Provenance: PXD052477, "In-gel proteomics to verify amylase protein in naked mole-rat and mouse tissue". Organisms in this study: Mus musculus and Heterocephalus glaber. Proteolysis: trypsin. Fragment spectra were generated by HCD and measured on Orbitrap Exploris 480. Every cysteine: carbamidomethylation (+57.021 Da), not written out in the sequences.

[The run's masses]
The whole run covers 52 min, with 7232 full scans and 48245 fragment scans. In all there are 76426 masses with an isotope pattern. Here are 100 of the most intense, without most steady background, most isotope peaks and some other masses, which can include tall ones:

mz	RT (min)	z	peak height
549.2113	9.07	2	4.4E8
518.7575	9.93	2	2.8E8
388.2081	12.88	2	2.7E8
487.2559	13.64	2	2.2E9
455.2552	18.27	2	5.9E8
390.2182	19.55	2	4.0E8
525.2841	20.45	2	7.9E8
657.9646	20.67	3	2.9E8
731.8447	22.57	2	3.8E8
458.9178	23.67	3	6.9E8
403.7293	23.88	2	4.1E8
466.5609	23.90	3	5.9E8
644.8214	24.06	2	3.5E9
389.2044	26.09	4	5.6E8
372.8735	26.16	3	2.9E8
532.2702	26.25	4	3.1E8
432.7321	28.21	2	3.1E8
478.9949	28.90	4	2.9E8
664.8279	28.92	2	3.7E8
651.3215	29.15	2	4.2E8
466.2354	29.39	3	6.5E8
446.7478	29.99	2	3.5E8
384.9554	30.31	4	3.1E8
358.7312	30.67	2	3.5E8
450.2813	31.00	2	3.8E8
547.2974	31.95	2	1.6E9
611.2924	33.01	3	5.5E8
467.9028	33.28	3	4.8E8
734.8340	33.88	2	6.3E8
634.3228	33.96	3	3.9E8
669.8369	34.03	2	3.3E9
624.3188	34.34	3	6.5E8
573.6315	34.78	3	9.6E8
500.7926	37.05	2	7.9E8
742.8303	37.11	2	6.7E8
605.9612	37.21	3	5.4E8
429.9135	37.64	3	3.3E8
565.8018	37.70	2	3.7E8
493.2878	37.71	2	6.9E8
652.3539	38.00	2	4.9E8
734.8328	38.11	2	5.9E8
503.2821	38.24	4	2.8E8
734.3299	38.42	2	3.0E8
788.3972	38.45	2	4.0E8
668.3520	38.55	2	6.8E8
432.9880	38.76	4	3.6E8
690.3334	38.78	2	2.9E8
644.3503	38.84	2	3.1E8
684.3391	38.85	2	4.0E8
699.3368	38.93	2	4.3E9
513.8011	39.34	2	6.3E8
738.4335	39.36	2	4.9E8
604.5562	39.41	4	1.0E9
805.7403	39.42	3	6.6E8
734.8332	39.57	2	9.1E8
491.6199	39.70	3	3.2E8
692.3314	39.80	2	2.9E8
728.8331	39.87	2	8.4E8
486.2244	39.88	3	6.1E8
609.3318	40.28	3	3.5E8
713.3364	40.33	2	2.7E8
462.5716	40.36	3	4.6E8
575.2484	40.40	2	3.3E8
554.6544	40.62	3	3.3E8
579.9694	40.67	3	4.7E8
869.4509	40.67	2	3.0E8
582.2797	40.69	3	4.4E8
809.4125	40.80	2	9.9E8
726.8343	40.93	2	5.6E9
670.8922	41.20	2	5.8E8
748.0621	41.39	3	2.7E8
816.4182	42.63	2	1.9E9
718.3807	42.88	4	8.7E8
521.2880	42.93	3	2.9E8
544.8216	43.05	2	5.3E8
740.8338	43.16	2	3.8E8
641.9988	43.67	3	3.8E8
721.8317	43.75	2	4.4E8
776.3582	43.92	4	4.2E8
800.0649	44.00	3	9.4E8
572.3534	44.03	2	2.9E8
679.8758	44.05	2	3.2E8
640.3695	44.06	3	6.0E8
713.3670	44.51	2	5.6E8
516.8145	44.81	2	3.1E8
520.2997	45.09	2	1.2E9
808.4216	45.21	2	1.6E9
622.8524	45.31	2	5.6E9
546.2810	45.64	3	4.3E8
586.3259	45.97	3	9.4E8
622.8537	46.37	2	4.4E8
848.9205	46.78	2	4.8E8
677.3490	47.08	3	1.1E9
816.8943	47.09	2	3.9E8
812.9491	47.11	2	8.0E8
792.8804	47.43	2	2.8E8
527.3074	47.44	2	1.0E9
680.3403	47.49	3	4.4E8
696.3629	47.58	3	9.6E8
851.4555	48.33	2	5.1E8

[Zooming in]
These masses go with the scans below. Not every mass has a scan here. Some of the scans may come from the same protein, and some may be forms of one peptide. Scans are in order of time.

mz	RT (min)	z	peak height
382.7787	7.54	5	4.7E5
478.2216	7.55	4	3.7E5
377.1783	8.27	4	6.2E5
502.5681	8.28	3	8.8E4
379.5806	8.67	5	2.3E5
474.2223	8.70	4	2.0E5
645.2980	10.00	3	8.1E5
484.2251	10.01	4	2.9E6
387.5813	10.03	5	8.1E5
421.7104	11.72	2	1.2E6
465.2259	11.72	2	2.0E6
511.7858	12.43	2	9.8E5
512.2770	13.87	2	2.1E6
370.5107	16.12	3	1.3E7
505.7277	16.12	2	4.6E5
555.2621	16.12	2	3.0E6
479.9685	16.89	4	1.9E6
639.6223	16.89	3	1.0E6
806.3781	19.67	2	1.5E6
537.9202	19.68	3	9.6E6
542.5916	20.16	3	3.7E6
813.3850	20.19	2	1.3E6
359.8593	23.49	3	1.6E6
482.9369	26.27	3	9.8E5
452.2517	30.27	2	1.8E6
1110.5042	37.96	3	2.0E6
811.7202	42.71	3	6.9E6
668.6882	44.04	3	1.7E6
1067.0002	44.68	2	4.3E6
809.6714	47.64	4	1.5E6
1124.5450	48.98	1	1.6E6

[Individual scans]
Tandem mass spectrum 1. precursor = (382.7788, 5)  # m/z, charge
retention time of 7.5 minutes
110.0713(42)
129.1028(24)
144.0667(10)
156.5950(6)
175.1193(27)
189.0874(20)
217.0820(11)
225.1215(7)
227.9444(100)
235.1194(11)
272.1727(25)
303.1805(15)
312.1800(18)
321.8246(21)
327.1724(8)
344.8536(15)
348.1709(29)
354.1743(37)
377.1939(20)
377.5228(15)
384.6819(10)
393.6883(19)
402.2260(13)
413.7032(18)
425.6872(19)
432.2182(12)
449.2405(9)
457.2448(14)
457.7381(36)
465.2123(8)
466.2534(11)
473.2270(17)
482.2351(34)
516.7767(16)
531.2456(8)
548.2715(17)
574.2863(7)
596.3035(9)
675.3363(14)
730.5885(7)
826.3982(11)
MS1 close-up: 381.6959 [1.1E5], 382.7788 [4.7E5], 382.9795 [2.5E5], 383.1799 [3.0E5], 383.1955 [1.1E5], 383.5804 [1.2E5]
Potential peptides:
#1 M[+15.9949]EKDKSDPHTEFHHR	99%
From: Cytochrome P450 (LOC101700457, A0AAX6QGW8, Heterocephalus glaber)
Ions assigned: 110.0713 imm(H), 354.1743 y8+++, 482.2351 y7++, 175.1193 y1, 321.8246 y7+++, 425.6872 b7++, 312.1800 y2, 413.7032 y6++, 473.2270 y7-H2O++, 432.2182 y3-NH3, 826.3982 y6, 596.3035 y4, 449.2405 y3, 465.2123 b8-H2O++, 225.1215 y3++, 156.5950 y2++

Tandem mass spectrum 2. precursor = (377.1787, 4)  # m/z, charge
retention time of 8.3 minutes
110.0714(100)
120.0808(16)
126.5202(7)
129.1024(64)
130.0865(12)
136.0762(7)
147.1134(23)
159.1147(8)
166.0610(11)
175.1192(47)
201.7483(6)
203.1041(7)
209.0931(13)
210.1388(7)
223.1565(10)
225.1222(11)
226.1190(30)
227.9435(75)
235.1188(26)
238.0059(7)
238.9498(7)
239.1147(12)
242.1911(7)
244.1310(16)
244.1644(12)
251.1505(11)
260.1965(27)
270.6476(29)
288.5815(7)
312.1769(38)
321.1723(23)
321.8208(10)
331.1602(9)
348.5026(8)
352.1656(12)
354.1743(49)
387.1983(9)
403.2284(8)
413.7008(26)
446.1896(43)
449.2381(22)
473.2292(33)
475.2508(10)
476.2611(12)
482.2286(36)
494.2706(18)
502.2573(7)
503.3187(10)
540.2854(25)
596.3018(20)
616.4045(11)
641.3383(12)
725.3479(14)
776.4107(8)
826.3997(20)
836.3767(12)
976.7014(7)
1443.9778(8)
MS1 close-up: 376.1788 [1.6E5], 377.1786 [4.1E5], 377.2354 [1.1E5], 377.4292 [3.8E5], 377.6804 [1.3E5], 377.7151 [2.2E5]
Compared with scan 1, this peptide measures about 404.17 Da lighter. The peaks in common include that scan's y3, y3++, y4, y6, y6++, y7++, y7+++ and y8+++.
Potential peptides:
#1 DKSDPHTEFHHR	98%
From: Cytochrome P450 (LOC101700457, A0AAX6QGW8, Heterocephalus glaber)
Ions assigned: 110.0714 imm(H), 354.1743 y8+++, 175.1192 y1, 446.1896 b4, 312.1769 y2, 482.2286 y7++, 473.2292 y7-H2O++, 226.1190 b2-H2O, 413.7008 y6++, 235.1188 int(PH), 449.2381 y3, 826.3997 y6, 596.3018 y4, 244.1310 b2, 120.0808 imm(F), 725.3479 y5, 239.1147 int(HT), 225.1222 y3++, 321.8208 y7+++, 331.1602 b3

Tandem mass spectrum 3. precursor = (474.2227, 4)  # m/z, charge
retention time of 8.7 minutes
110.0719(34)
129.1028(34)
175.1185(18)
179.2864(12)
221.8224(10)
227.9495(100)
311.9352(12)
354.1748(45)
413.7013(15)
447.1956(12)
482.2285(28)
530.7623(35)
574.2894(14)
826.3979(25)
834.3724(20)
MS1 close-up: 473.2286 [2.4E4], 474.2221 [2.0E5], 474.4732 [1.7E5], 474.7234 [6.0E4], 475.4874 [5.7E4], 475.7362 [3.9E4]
Compared with scan 1, the neutral mass is about 16.00 Da lighter. Shared peaks include scan 1's y1, y6, y6++, y7++ and y8+++.
Potential peptides:
#1 MEKDKSDPHTEFHHR	90%
From: Cytochrome P450 (LOC101700457, A0AAX6QGW8, Heterocephalus glaber)
Ions assigned: 354.1748 y8+++, 530.7623 y8++, 110.0719 imm(H), 482.2285 y7++, 826.3979 y6, 834.3724 b7, 175.1185 y1, 413.7013 y6++

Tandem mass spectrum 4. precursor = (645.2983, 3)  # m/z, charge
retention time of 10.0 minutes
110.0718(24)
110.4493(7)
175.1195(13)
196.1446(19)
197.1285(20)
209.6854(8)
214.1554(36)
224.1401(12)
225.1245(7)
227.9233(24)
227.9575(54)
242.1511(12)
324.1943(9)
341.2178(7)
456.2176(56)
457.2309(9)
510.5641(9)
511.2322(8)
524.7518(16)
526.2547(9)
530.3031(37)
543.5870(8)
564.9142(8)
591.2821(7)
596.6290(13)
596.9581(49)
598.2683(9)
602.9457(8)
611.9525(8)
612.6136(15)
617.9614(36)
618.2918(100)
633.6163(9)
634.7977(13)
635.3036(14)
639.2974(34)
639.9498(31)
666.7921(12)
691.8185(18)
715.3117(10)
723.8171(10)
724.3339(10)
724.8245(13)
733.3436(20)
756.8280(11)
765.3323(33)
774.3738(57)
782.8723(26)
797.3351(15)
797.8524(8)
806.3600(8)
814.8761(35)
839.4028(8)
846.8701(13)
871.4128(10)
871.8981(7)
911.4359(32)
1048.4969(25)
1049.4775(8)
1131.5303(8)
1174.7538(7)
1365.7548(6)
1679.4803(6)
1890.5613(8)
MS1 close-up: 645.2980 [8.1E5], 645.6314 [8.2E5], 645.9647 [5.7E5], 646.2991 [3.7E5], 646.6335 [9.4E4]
Potential peptides:
#1 QLVM[+15.9949]NHM[+15.9949]HHEDQQVR	99%
From: V-type proton ATPase subunit H (Atp6v1h, Q8BVE3, Mus musculus)
Ions assigned: 774.3738 y6, 456.2176 y7++, 530.3031 y4, 214.1554 a2, 814.8761 y13-CH4SO++, 639.2974 parent-H2O+++, 765.3323 y12-CH4SO++, 911.4359 y7, 1048.4969 y8, 110.0718 imm(H), 691.8185 y11-CH4SO++, 524.7518 y8++, 797.3351 y12++, 635.3036 y10-CH4SO++ isotope, 846.8701 y13++, 634.7977 y10-CH4SO++, 175.1195 y1, 242.1511 b2, 666.7921 y10++, 224.1401 b2-H2O, 723.8171 y11++, 715.3117 y11-NH3++, 598.2683 y9++, 324.1943 b3-NH3, 564.9142 y13+++, 1131.5303 y9-CH4SO, 225.1245 b2-NH3, 341.2178 b3

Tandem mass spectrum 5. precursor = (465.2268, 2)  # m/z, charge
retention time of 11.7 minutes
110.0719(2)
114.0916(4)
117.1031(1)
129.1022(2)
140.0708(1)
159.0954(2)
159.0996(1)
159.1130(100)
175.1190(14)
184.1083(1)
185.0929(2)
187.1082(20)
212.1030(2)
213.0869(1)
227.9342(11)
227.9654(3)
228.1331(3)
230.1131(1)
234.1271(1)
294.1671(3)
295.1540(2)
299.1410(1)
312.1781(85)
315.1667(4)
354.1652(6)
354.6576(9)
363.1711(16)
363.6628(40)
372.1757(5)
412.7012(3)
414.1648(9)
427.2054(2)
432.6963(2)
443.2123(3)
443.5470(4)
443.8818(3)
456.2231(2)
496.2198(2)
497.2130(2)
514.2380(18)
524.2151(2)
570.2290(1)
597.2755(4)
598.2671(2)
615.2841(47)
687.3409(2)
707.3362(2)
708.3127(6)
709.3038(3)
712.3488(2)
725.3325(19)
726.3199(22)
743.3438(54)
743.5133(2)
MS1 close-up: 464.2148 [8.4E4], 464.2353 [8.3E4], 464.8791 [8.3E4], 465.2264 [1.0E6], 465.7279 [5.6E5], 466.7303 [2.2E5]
Potential peptides:
#1 SVQTSDHR	99%
From: Fascin (Fscn1, Q61553, Mus musculus)
Ions assigned: 159.1130 a2, 312.1781 y2, 743.3438 y6, 615.2841 y5, 363.6628 y6-NH3++, 726.3199 y6-NH3, 187.1082 b2, 725.3325 y6-H2O, 514.2380 y4, 363.1711 y6-H2O++, 175.1190 y1, 372.1757 y6++, 315.1667 b3, 597.2755 y5-H2O, 294.1671 y2-H2O, 228.1331 int(VQ), 412.7012 y7-H2O++, 427.2054 y3, 110.0719 imm(H), 212.1030 int(QT-H2O), 295.1540 y2-NH3, 456.2231 parent-H2O++, 497.2130 y4-NH3, 230.1131 int(QT), 299.1410 y5-H2O++

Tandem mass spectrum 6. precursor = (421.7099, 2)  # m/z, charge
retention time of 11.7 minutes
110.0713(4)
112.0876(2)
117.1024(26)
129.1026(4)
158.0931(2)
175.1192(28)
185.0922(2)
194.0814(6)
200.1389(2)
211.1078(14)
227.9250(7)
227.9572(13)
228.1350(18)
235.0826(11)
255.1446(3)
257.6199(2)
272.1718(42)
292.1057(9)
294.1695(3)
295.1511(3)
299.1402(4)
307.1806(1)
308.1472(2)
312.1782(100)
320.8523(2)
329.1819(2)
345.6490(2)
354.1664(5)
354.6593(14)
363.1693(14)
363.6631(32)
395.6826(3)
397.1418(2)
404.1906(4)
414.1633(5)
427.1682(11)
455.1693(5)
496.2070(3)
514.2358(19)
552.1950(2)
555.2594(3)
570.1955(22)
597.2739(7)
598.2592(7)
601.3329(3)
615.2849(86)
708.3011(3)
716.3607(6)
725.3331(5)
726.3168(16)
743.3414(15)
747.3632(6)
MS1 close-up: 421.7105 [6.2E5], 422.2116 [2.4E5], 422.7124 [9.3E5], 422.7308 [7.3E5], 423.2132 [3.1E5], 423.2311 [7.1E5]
Against scan 5, this peptide measures about 87.03 Da lighter. The two peak together, so the shorter may have broken off the longer in the ion source. Shared peaks include that scan's y1, y2, y4, y5 and y6. Moved by the same mass: scan 5's b3 to 228.1350 (b2 here).
Potential peptides:
#1 VQTSDHR	98%
From: Fascin (Fscn1, Q61553, Mus musculus)
Ions assigned: 312.1782 y2, 615.2849 y5, 363.6631 y6-NH3++, 175.1192 y1, 514.2358 y4, 228.1350 b2, 726.3168 y6-NH3, 743.3414 y6, 363.1693 y6-H2O++, 211.1078 b2-NH3, 598.2592 y5-NH3, 597.2739 y5-H2O, 725.3331 y6-H2O, 299.1402 y5-H2O++, 110.0713 imm(H), 294.1695 y2-H2O, 295.1511 y2-NH3, 308.1472 y5++, 200.1389 a2, 329.1819 b3, 158.0931 y1-NH3, 257.6199 y4++, 112.0876 imm(R-NH3)

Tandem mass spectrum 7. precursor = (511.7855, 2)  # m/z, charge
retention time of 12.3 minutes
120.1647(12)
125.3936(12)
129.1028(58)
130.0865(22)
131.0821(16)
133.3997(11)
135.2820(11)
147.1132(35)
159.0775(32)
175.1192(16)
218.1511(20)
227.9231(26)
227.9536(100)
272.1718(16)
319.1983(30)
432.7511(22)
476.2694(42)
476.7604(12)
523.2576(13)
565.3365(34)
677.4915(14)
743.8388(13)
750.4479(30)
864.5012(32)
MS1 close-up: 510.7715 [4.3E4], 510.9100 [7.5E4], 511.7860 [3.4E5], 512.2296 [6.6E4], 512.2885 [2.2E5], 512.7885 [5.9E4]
Potential peptides:
#1 ASNGKFVTAK	99%
From: Fascin (Fscn1, Q61553, Mus musculus)
Ions assigned: 129.1028 y1-H2O, 476.2694 y9++, 147.1132 y1, 565.3365 y5, 864.5012 y8, 159.0775 b2, 319.1983 y3, 750.4479 y7, 130.0865 y1-NH3, 432.7511 y8++, 218.1511 y2, 131.0821 a2

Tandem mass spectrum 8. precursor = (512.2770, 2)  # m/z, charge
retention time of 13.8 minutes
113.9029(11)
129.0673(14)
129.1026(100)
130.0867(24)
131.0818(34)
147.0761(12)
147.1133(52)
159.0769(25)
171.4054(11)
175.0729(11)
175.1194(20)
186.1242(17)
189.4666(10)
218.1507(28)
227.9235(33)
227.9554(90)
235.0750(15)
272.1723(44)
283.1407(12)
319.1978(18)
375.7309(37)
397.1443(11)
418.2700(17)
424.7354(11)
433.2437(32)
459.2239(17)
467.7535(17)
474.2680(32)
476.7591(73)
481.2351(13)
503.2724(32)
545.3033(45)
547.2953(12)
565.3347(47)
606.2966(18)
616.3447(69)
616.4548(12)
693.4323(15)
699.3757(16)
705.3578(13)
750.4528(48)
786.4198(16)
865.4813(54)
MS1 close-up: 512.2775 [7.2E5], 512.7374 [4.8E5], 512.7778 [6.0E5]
Compared with scan 7, the neutral mass is about 0.98 Da heavier. The peaks in common include scan 7's b2, y1, y2, y3, y5 and y7. Moved by the same mass, divided by the ion's charge: scan 7's y8 to 865.4813, y8++ to 433.2437, y9++ to 476.7591.
Potential peptides:
#1 ASN[+0.9840]GKFVTAK	99%
From: Fascin (Fscn1, Q61553, Mus musculus)
Ions assigned: 129.1026 y1-H2O, 476.7591 y9++, 865.4813 y8, 147.1133 y1, 750.4528 y7, 565.3347 y5, 375.7309 y7++, 131.0818 a2, 433.2437 y8++, 503.2724 parent-H2O++, 218.1507 y2, 159.0769 b2, 130.0867 y1-NH3, 319.1978 y3, 606.2966 b6, 418.2700 y4, 186.1242 int(GK), 459.2239 b5, 467.7535 y9-H2O++, 693.4323 y6, 705.3578 b7, 424.7354 y8-NH3++

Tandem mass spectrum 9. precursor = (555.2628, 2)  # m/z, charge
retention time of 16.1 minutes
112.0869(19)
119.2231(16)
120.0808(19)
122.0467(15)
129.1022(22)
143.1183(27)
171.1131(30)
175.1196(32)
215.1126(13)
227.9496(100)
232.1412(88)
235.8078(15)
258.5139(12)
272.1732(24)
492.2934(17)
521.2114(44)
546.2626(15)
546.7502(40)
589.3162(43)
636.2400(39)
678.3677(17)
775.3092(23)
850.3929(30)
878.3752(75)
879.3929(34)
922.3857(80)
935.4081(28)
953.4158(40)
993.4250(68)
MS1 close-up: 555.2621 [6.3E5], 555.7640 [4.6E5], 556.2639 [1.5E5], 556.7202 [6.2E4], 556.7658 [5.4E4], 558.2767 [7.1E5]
Potential peptides:
#1 VAFRDCEGR	99%
From: Fascin (Fscn1, Q61553, Mus musculus)
Ions assigned: 232.1412 y2, 922.3857 y7-NH3, 878.3752 b7, 993.4250 y8-NH3, 521.2114 y4, 589.3162 b5, 546.7502 parent-NH3++, 636.2400 y5, 175.1196 y1, 171.1131 b2, 850.3929 a7, 935.4081 b8, 143.1183 a2, 775.3092 y6-NH3, 112.0869 imm(R-NH3), 120.0808 imm(F), 546.2626 parent-H2O++, 215.1126 y2-NH3

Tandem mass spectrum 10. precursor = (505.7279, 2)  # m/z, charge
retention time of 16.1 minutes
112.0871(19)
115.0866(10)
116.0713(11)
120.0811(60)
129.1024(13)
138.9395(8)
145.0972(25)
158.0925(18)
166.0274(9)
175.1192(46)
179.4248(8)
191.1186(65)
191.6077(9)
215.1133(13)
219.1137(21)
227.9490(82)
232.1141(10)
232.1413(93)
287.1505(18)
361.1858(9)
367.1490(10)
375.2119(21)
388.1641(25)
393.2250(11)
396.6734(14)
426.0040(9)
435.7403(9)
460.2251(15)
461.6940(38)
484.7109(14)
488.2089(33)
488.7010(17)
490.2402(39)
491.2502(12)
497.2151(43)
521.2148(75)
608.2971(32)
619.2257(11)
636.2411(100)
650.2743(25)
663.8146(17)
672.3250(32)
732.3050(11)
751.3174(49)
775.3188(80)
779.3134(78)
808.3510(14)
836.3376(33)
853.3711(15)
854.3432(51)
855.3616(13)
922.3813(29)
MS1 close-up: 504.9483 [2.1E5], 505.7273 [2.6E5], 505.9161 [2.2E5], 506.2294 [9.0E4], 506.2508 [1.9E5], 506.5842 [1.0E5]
Against scan 9, the neutral mass is about 99.07 Da lighter. The two peak together, so the shorter may have broken off the longer in the ion source. Shared peaks include that scan's y1, y2, y4 and y5. Moved by the same mass: that scan's b5 to 490.2402 (b4 here), b7 to 779.3134 (b6 here), b8 to 836.3376 (b7 here).
Potential peptides:
#1 AFRDCEGR	99%
From: Fascin (Fscn1, Q61553, Mus musculus)
Ions assigned: 636.2411 y5, 232.1413 y2, 775.3188 y6-NH3, 779.3134 b6, 521.2148 y4, 191.1186 a2, 120.0811 imm(F), 751.3174 a6, 175.1192 y1, 497.2151 parent-NH3++, 490.2402 b4, 461.6940 y7-NH3++, 836.3376 b7, 922.3813 y7-NH3, 650.2743 b5, 388.1641 y6-NH3++, 375.2119 b3, 219.1137 b2, 112.0871 imm(R-NH3), 158.0925 y1-NH3, 396.6734 y6++, 215.1133 y2-NH3, 361.1858 y3

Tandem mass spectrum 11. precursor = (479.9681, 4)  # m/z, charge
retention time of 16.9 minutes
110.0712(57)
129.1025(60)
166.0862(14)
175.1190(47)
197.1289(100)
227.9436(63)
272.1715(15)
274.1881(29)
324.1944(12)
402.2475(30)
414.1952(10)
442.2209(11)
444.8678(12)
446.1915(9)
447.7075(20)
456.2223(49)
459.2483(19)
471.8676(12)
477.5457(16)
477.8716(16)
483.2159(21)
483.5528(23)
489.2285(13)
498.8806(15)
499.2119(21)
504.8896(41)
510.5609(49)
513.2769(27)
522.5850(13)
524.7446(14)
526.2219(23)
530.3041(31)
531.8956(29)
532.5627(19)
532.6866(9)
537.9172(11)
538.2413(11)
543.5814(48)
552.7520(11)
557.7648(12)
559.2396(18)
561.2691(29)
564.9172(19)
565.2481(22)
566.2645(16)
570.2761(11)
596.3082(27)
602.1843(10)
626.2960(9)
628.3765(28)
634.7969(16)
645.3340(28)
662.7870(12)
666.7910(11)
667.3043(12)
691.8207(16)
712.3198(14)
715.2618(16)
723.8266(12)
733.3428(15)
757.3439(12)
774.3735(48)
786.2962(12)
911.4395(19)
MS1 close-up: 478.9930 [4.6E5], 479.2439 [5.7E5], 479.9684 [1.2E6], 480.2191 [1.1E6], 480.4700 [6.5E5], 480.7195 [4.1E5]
Relative to scan 4, the neutral mass is about 17.03 Da lighter. Shared peaks include that scan's y4, y6, y7, y7++, y8++, y10++, y11++ and y13+++. Shifted by that mass: that scan's b3 to 324.1944.
Potential peptides:
#1 [-17.0265]-QLVM[+15.9949]NHM[+15.9949]HHEDQQVR	99%
From: V-type proton ATPase subunit H (Atp6v1h, Q8BVE3, Mus musculus)
Ions assigned: 197.1289 a2, 110.0712 imm(H), 456.2223 y7++, 774.3735 y6, 175.1190 y1, 530.3041 y4, 402.2475 y3, 531.8956 y12+++, 274.1881 y2, 645.3340 y5, 513.2769 y4-NH3, 565.2481 y13+++ isotope, 447.7075 y7-NH3++, 911.4395 y7, 564.9172 y13+++, 634.7969 y10-CH4SO++, 691.8207 y11-CH4SO++, 524.7446 y8++, 444.8678 y10+++, 757.3439 y6-NH3, 324.1944 b3, 723.8266 y11++, 666.7910 y10++

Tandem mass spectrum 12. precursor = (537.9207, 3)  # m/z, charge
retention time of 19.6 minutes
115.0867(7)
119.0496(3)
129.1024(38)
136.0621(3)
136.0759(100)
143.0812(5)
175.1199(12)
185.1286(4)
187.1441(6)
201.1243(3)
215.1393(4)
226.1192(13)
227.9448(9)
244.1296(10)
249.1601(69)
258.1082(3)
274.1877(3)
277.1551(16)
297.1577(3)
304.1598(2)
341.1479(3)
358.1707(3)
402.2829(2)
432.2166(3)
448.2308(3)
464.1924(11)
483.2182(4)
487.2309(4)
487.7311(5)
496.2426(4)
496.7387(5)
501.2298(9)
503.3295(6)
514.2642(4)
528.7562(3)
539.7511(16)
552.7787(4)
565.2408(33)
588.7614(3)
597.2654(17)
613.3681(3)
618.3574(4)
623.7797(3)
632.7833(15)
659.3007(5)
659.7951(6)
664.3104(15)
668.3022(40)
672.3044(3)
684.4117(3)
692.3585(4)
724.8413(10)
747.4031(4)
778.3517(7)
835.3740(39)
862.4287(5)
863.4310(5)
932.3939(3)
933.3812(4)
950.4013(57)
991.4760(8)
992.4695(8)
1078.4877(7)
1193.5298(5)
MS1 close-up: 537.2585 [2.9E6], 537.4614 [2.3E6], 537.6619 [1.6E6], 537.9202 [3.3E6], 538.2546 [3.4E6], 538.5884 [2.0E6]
Potential peptides:
#1 YLAADKDGNVTCER	99%
From: Fascin (Fscn1, Q61553, Mus musculus)
Ions assigned: 136.0759 imm(Y), 249.1601 a2, 950.4013 y8, 668.3022 y12++, 835.3740 y7, 565.2408 y4, 597.2654 y10++, 277.1551 b2, 539.7511 y9++, 664.3104 y5, 632.7833 y11++, 175.1199 y1, 464.1924 y3, 724.8413 y13++, 244.1296 int(DK), 1078.4877 y9, 778.3517 y6, 115.0867 int(AA-CO), 659.7951 y12-NH3++, 659.3007 y12-H2O++, 143.0812 int(AA), 1193.5298 y10, 933.3812 y8-NH3, 185.1286 int(LA), 623.7797 y11-H2O++, 201.1243 int(VT), 932.3939 y8-H2O, 258.1082 int(AAD), 304.1598 y2

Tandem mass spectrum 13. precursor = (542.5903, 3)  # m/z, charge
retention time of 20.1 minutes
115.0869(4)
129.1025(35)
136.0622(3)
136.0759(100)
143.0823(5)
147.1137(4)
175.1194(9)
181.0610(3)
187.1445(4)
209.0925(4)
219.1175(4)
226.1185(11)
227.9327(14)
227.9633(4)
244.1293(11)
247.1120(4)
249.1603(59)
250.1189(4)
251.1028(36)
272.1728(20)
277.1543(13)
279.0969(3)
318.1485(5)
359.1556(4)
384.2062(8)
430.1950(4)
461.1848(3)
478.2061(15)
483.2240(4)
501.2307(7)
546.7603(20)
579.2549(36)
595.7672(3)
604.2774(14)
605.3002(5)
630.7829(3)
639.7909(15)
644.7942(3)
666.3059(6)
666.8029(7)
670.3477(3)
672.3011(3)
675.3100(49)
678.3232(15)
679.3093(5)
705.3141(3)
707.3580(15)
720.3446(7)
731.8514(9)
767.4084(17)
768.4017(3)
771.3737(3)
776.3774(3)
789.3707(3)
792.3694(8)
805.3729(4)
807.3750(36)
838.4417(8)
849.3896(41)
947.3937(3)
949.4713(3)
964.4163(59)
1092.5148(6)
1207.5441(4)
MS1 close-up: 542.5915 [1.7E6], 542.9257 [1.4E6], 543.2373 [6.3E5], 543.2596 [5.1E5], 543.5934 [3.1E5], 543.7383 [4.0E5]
Against scan 12, this peptide measures about 14.01 Da heavier. Recurring here: scan 12's b2 and y1. Moved by the same mass: scan 12's y3 to 478.2061, y4 to 579.2549, y5 to 678.3232, y6 to 792.3694, y7 to 849.3896.
Potential peptides:
#1 YLAADKDGNVTCE[+14.0157]R	90%
From: Fascin (Fscn1, Q61553, Mus musculus)
Ions assigned: 136.0759 imm(Y), 249.1603 a2, 964.4163 y8, 675.3100 y12++, 849.3896 y7, 579.2549 y4, 546.7603 y9++, 678.3232 y5, 639.7909 y11++, 478.2061 y3, 604.2774 y10++, 277.1543 b2, 244.1293 int(DK), 175.1194 y1, 731.8514 y13++, 792.3694 y6, 666.8029 y12-NH3++, 666.3059 y12-H2O++, 1092.5148 y9, 143.0823 int(AA), 1207.5441 y10, 115.0869 int(AA-CO), 430.1950 int(ADKD), 359.1556 int(DKD), 595.7672 y10-NH3++, 947.3937 y8-NH3, 630.7829 y11-H2O++, 461.1848 y3-NH3

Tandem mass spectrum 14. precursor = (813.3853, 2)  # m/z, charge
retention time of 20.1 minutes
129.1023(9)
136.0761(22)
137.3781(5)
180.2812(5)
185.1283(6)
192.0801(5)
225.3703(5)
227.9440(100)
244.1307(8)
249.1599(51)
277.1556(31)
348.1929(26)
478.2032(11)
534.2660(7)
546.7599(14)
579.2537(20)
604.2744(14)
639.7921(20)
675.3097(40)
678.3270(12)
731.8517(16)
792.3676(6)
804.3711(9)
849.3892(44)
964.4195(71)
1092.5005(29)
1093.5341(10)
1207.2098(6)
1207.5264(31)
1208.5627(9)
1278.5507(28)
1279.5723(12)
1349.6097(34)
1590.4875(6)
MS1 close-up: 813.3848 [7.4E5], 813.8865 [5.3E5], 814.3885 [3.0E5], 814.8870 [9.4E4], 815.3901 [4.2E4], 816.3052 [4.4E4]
The same neutral mass as scan 13, at another charge and at about the same time. Shared peaks include that scan's y8, y9, y9++, y10, y10++, y11++, y12++ and y13++.
Potential peptides:
#1 YLAADKDGNVTCE[+14.0157]R	75%
#2 YLAADKDGNVTCER[+14.0157]	15%
The fragments leave the site open.
From: Fascin (Fscn1, Q61553, Mus musculus)
Ions assigned, taking the likeliest candidate: 964.4195 y8, 249.1599 a2, 849.3892 y7, 675.3097 y12++, 1349.6097 y12, 277.1556 b2, 1207.5264 y10, 1092.5005 y9, 348.1929 b3, 136.0761 imm(Y), 579.2537 y4, 639.7921 y11++, 731.8517 y13++, 546.7599 y9++, 604.2744 y10++, 678.3270 y5, 478.2032 y3, 804.3711 parent-H2O++, 244.1307 int(DK), 534.2660 b5, 792.3676 y6, 185.1283 int(LA)

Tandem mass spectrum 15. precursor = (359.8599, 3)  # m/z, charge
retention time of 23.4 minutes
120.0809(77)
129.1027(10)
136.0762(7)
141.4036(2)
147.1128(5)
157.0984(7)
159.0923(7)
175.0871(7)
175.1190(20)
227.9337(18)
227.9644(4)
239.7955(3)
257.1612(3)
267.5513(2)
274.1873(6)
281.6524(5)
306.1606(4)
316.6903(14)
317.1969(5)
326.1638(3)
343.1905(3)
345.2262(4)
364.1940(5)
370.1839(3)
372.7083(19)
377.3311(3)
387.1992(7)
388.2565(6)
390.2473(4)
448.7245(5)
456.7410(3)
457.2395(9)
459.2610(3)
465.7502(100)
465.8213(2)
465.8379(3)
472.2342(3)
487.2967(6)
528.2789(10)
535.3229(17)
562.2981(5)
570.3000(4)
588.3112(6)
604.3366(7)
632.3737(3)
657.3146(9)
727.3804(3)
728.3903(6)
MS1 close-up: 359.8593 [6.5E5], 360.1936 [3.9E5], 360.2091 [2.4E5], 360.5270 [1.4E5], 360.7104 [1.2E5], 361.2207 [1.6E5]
Potential peptides:
#1 FWRENAVR	99%
From: V-type proton ATPase subunit H (Atp6v1h, Q8BVE3, Mus musculus)
Ions assigned: 465.7502 y7++, 120.0809 imm(F), 175.1190 y1, 372.7083 y6++, 457.2395 y7-NH3++, 159.0923 imm(W), 588.3112 y5, 274.1873 y2, 364.1940 y6-NH3++, 345.2262 y3, 306.1606 a2, 570.3000 y5-H2O, 727.3804 y6-NH3, 456.7410 y7-H2O++, 472.2342 int(WRE), 459.2610 y4, 257.1612 y2-NH3, 343.1905 int(WR)

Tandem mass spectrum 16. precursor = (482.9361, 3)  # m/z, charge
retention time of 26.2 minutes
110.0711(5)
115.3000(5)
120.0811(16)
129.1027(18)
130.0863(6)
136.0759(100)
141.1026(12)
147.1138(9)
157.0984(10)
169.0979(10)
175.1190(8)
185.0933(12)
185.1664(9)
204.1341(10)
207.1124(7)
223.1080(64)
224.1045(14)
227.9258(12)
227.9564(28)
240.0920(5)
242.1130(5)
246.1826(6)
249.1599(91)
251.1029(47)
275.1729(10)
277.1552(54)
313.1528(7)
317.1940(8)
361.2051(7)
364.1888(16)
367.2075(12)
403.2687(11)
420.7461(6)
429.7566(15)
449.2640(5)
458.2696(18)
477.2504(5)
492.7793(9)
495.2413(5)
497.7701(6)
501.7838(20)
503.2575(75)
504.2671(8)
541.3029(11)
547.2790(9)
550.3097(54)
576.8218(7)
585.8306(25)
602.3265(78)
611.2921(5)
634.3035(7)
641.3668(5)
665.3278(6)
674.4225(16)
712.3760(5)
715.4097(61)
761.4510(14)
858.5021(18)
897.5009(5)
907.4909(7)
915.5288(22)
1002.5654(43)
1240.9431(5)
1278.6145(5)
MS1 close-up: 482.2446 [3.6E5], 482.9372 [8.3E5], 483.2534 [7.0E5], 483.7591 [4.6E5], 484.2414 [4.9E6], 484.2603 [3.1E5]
Potential peptides:
#1 YLAPSGPSGTLKAGK	99%
From: Fascin (Fscn1, Q61553, Mus musculus)
Ions assigned: 136.0759 imm(Y), 249.1599 a2, 550.3097 y12++, 277.1552 b2, 1002.5654 y11, 585.8306 y13++, 915.5288 y10, 501.7838 y11++, 858.5021 y9, 129.1027 y1-H2O, 458.2696 y10++, 674.4225 y7, 429.7566 y9++, 761.4510 y8, 224.1045 int(PSG-H2O), 141.1026 int(AP-CO), 367.2075 y12+++, 185.0933 int(PS), 541.3029 y12-H2O++, 403.2687 y4, 275.1729 y3, 169.0979 int(AP), 204.1341 y2, 157.0984 int(PS-CO), 147.1138 y1, 492.7793 y11-H2O++, 576.8218 y13-H2O++, 313.1528 int(APSG), 130.0863 y1-NH3, 420.7461 y9-H2O++, 242.1130 int(PSG), 449.2640 y10-H2O++

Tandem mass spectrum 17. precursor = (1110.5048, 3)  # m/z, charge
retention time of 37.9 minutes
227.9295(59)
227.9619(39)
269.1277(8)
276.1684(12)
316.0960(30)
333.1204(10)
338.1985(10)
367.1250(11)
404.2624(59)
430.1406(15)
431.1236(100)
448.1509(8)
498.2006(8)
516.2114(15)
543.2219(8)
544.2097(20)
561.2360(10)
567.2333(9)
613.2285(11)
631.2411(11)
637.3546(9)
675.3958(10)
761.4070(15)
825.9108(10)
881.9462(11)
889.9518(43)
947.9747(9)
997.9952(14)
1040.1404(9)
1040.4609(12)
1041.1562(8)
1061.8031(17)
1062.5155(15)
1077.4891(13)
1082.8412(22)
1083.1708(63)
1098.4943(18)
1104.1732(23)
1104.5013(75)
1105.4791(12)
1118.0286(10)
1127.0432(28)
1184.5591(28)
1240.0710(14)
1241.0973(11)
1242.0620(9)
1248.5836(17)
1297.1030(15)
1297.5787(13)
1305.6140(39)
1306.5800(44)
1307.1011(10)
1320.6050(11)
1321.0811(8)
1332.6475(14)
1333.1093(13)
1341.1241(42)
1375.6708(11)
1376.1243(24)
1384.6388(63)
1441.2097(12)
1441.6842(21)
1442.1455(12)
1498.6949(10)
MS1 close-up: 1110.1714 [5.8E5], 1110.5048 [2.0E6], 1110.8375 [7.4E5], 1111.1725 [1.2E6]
Potential peptides:
#1 QGM[+15.9949]DLSANQDEETDQETFQLEIDRDTRK selected as M+1	99%
From: Fascin (Fscn1, Q61553, Mus musculus)
Ions assigned: 431.1236 b4-NH3, 1104.5013 parent-NH3+++, 1384.6388 y23++, 404.2624 y3, 889.9518 y14++, 1341.1241 y22++, 1305.6140 y21++, 316.0960 b3-NH3, 1184.5591 y19++, 1127.0432 y18++, 1376.1243 y23-NH3++, 1104.1732 parent-H2O+++, 544.2097 b5-NH3, 1248.5836 y20++, 1062.5155 y17++, 430.1406 b4-H2O, 761.4070 y12++, 1297.1030 y21-NH3++, 997.9952 y16++, 1240.0710 y20-NH3++, 631.2411 b6-NH3, 333.1204 b3, 1498.6949 y25++, 675.3958 y5, 1118.0286 y18-H2O++, 561.2360 b5, 338.1985 y5++, 637.3546 y10++, 448.1509 b4, 269.1277 b3-CH4SO, 543.2219 b5-H2O

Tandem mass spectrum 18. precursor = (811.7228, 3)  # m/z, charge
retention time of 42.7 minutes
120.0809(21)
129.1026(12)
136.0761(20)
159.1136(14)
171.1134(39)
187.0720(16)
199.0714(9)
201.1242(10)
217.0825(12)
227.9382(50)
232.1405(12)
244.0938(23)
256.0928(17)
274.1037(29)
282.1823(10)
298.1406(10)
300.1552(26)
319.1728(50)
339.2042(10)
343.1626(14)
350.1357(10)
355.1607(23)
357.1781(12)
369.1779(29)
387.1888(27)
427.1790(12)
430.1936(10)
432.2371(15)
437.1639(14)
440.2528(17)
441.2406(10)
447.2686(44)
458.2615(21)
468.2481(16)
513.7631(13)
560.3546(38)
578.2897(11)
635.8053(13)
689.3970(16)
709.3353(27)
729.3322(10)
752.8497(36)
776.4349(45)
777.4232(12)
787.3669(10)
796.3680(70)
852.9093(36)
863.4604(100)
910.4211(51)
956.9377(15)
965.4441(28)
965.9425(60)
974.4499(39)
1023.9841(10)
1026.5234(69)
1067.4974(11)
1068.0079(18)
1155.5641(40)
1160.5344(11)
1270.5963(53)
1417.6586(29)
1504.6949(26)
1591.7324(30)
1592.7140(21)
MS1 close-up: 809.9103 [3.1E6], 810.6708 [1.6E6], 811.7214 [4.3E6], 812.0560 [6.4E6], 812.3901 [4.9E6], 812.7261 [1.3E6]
Potential peptides:
#1 LGESVQDLSSFDEYSSELKSGR	99%
From: V-type proton ATPase subunit H (Atp6v1h, Q8BVE3, Mus musculus)
Ions assigned: 863.4604 y8, 796.3680 y14++, 1026.5234 y9, 965.9425 y17-NH3++, 1270.5963 y11, 910.4211 y16++, 319.1728 y3, 776.4349 y7, 447.2686 y4, 1155.5641 y10, 974.4499 y17++, 171.1134 b2, 560.3546 y5, 752.8497 y13++, 852.9093 y15++, 1591.7324 y14, 1417.6586 y12, 274.1037 int(GES), 369.1779 b4-H2O, 965.4441 y17-H2O++, 709.3353 y12++, 387.1888 b4, 300.1552 b3, 1504.6949 y13, 244.0938 int(QD), 120.0809 imm(F), 458.2615 int(SELK), 136.0761 imm(Y), 1068.0079 y19++ isotope, 256.0928 int(GES-H2O), 689.3970 y6, 187.0720 int(GE), 468.2481 b5-H2O, 432.2371 y8++, 343.1626 int(VQD), 513.7631 y9++, 635.8053 y11++, 217.0825 int(ES), 232.1405 y2, 357.1781 int(QDL), 1160.5344 y21++, 578.2897 y10++, 1067.4974 y19++, 1023.9841 y18++, 430.1936 int(SVQD), 787.3669 y14-H2O++, 201.1242 int(LS), 350.1357 int(SFD), 199.0714 int(ES-H2O)

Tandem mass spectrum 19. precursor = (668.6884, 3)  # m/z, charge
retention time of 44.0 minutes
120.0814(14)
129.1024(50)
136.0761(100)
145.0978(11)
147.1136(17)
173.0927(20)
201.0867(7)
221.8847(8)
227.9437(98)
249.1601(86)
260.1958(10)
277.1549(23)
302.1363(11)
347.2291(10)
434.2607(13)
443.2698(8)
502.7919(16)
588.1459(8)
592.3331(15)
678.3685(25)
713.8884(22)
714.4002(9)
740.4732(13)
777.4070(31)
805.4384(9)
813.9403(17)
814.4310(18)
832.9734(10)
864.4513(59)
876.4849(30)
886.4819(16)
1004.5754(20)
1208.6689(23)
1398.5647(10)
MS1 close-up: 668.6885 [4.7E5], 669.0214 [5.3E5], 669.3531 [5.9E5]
Potential peptides:
#1 YLTAEAFGFKVNASASSLK	99%
From: Fascin (Fscn1, Q61553, Mus musculus)
Ions assigned: 136.0761 imm(Y), 249.1601 a2, 864.4513 y17++, 129.1024 y1-H2O, 777.4070 y8, 876.4849 y9, 678.3685 y13++, 277.1549 b2, 1208.6689 y12, 713.8884 y14++, 173.0927 int(TA), 1004.5754 y10, 813.9403 y16++, 147.1136 y1, 502.7919 y10++, 592.3331 y6, 120.0814 imm(F), 434.2607 y4, 145.0978 int(TA-CO), 302.1363 int(TAE), 260.1958 y2, 347.2291 y3, 201.0867 int(AE)

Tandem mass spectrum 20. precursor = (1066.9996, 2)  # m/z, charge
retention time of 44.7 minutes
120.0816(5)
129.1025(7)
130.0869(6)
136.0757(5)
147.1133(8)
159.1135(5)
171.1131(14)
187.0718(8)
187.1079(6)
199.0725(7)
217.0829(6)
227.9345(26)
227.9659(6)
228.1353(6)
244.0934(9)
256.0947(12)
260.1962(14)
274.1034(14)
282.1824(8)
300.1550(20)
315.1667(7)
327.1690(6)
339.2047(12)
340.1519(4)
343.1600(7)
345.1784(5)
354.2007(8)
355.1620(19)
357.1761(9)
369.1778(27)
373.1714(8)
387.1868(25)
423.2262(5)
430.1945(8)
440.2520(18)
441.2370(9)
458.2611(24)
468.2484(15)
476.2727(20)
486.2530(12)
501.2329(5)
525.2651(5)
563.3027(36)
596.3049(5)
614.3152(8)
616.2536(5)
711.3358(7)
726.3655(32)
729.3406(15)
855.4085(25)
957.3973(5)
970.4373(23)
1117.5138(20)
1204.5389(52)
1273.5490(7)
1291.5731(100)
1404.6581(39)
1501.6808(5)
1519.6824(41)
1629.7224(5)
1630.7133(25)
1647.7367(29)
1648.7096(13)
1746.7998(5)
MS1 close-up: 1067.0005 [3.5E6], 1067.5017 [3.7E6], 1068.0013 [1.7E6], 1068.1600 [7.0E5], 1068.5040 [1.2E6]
Relative to scan 18, this peptide measures about 300.16 Da lighter. The peaks in common include that scan's b2, b3 and b4. Moved by the same mass: that scan's y5 to 260.1962 (y2 here), y7 to 476.2727 (y4 here), y8 to 563.3027 (y5 here), y9 to 726.3655 (y6 here), y10 to 855.4085 (y7 here).
Potential peptides:
#1 LGESVQDLSSFDEYSSELK	99%
From: V-type proton ATPase subunit H (Atp6v1h, Q8BVE3, Mus musculus)
Ions assigned: 1291.5731 y11, 1204.5389 y10, 1519.6824 y13, 1404.6581 y12, 563.3027 y5, 726.3655 y6, 1647.7367 y14, 369.1778 b4-H2O, 855.4085 y7, 1630.7133 y14-NH3, 387.1868 b4, 458.2611 y4-H2O, 970.4373 y8, 300.1550 b3, 1117.5138 y9, 476.2727 y4, 729.3406 b7, 468.2484 b5-H2O, 274.1034 int(GES), 171.1131 b2, 260.1962 y2, 256.0947 int(GES-H2O), 486.2530 b5, 357.1761 int(QDL), 244.0934 int(QD), 614.3152 b6, 430.1945 int(SVQD), 373.1714 int(GESV), 187.0718 int(GE), 147.1133 y1, 343.1600 int(VQD), 315.1667 int(SVQ), 711.3358 b7-H2O, 129.1025 y1-H2O, 199.0725 int(ES-H2O), 1273.5490 y11-H2O, 187.1079 int(SV), 217.0829 int(ES), 130.0869 y1-NH3, 228.1353 int(VQ), 596.3049 b6-H2O, 1501.6808 y13-H2O, 159.1135 int(SV-CO), 120.0816 imm(F), 1629.7224 y14-H2O, 1746.7998 y15, 136.0757 imm(Y)

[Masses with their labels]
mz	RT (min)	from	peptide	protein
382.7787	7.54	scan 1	M[+15.9949]EKDKSDPHTEFHHR	Cytochrome P450 (A0AAX6QGW8)
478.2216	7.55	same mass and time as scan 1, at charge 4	M[+15.9949]EKDKSDPHTEFHHR	Cytochrome P450 (A0AAX6QGW8)
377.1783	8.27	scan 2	DKSDPHTEFHHR	Cytochrome P450 (A0AAX6QGW8)
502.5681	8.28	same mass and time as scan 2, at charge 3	DKSDPHTEFHHR	Cytochrome P450 (A0AAX6QGW8)
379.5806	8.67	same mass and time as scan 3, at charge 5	MEKDKSDPHTEFHHR	Cytochrome P450 (A0AAX6QGW8)
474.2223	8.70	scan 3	MEKDKSDPHTEFHHR	Cytochrome P450 (A0AAX6QGW8)
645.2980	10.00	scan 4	QLVM[+15.9949]NHM[+15.9949]HHEDQQVR	Atp6v1h
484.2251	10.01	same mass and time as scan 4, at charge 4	QLVM[+15.9949]NHM[+15.9949]HHEDQQVR	Atp6v1h
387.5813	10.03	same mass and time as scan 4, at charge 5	QLVM[+15.9949]NHM[+15.9949]HHEDQQVR	Atp6v1h
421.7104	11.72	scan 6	VQTSDHR	Fscn1
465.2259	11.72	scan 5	SVQTSDHR	Fscn1
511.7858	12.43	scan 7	ASNGKFVTAK	Fscn1
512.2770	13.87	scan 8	ASN[+0.9840]GKFVTAK	Fscn1
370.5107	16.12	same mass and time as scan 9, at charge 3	VAFRDCEGR	Fscn1
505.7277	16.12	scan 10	AFRDCEGR	Fscn1
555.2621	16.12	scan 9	VAFRDCEGR	Fscn1
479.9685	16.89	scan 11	[-17.0265]-QLVM[+15.9949]NHM[+15.9949]HHEDQQVR	Atp6v1h
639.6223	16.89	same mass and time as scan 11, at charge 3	[-17.0265]-QLVM[+15.9949]NHM[+15.9949]HHEDQQVR	Atp6v1h
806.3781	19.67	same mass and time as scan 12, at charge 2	YLAADKDGNVTCER	Fscn1
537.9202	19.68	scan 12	YLAADKDGNVTCER	Fscn1
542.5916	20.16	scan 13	YLAADKDGNVTCE[+14.0157]R	Fscn1
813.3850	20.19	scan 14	YLAADKDGNVTCE[+14.0157]R (site uncertain)	Fscn1
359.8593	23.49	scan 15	FWRENAVR	Atp6v1h
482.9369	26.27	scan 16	YLAPSGPSGTLKAGK	Fscn1
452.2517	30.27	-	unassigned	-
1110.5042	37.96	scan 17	QGM[+15.9949]DLSANQDEETDQETFQLEIDRDTRK selected as M+1	Fscn1
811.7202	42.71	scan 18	LGESVQDLSSFDEYSSELKSGR	Atp6v1h
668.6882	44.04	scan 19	YLTAEAFGFKVNASASSLK	Fscn1
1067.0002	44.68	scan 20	LGESVQDLSSFDEYSSELK	Atp6v1h
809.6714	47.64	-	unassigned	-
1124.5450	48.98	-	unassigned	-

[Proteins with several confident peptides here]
- Scans 1, 2 and 3: 2 peptides of Cytochrome P450 (LOC101700457, A0AAX6QGW8, Heterocephalus glaber). These scans cover residues 272-286 of its 451 residues.
- Scans 4, 11, 15, 18 and 20: 4 peptides of V-type proton ATPase subunit H (Atp6v1h, Q8BVE3, Mus musculus). These scans cover residues 342-363, 375-382 and 435-449 of its 483 residues.
- Scans 5, 6, 7, 8, 9, 10, 12, 13, 14, 16, 17 and 19: 9 peptides of Fascin (Fscn1, Q61553, Mus musculus). These scans cover residues 23-41, 69-82, 187-194, 221-244, 277-304 and 349-358 of its 493 residues.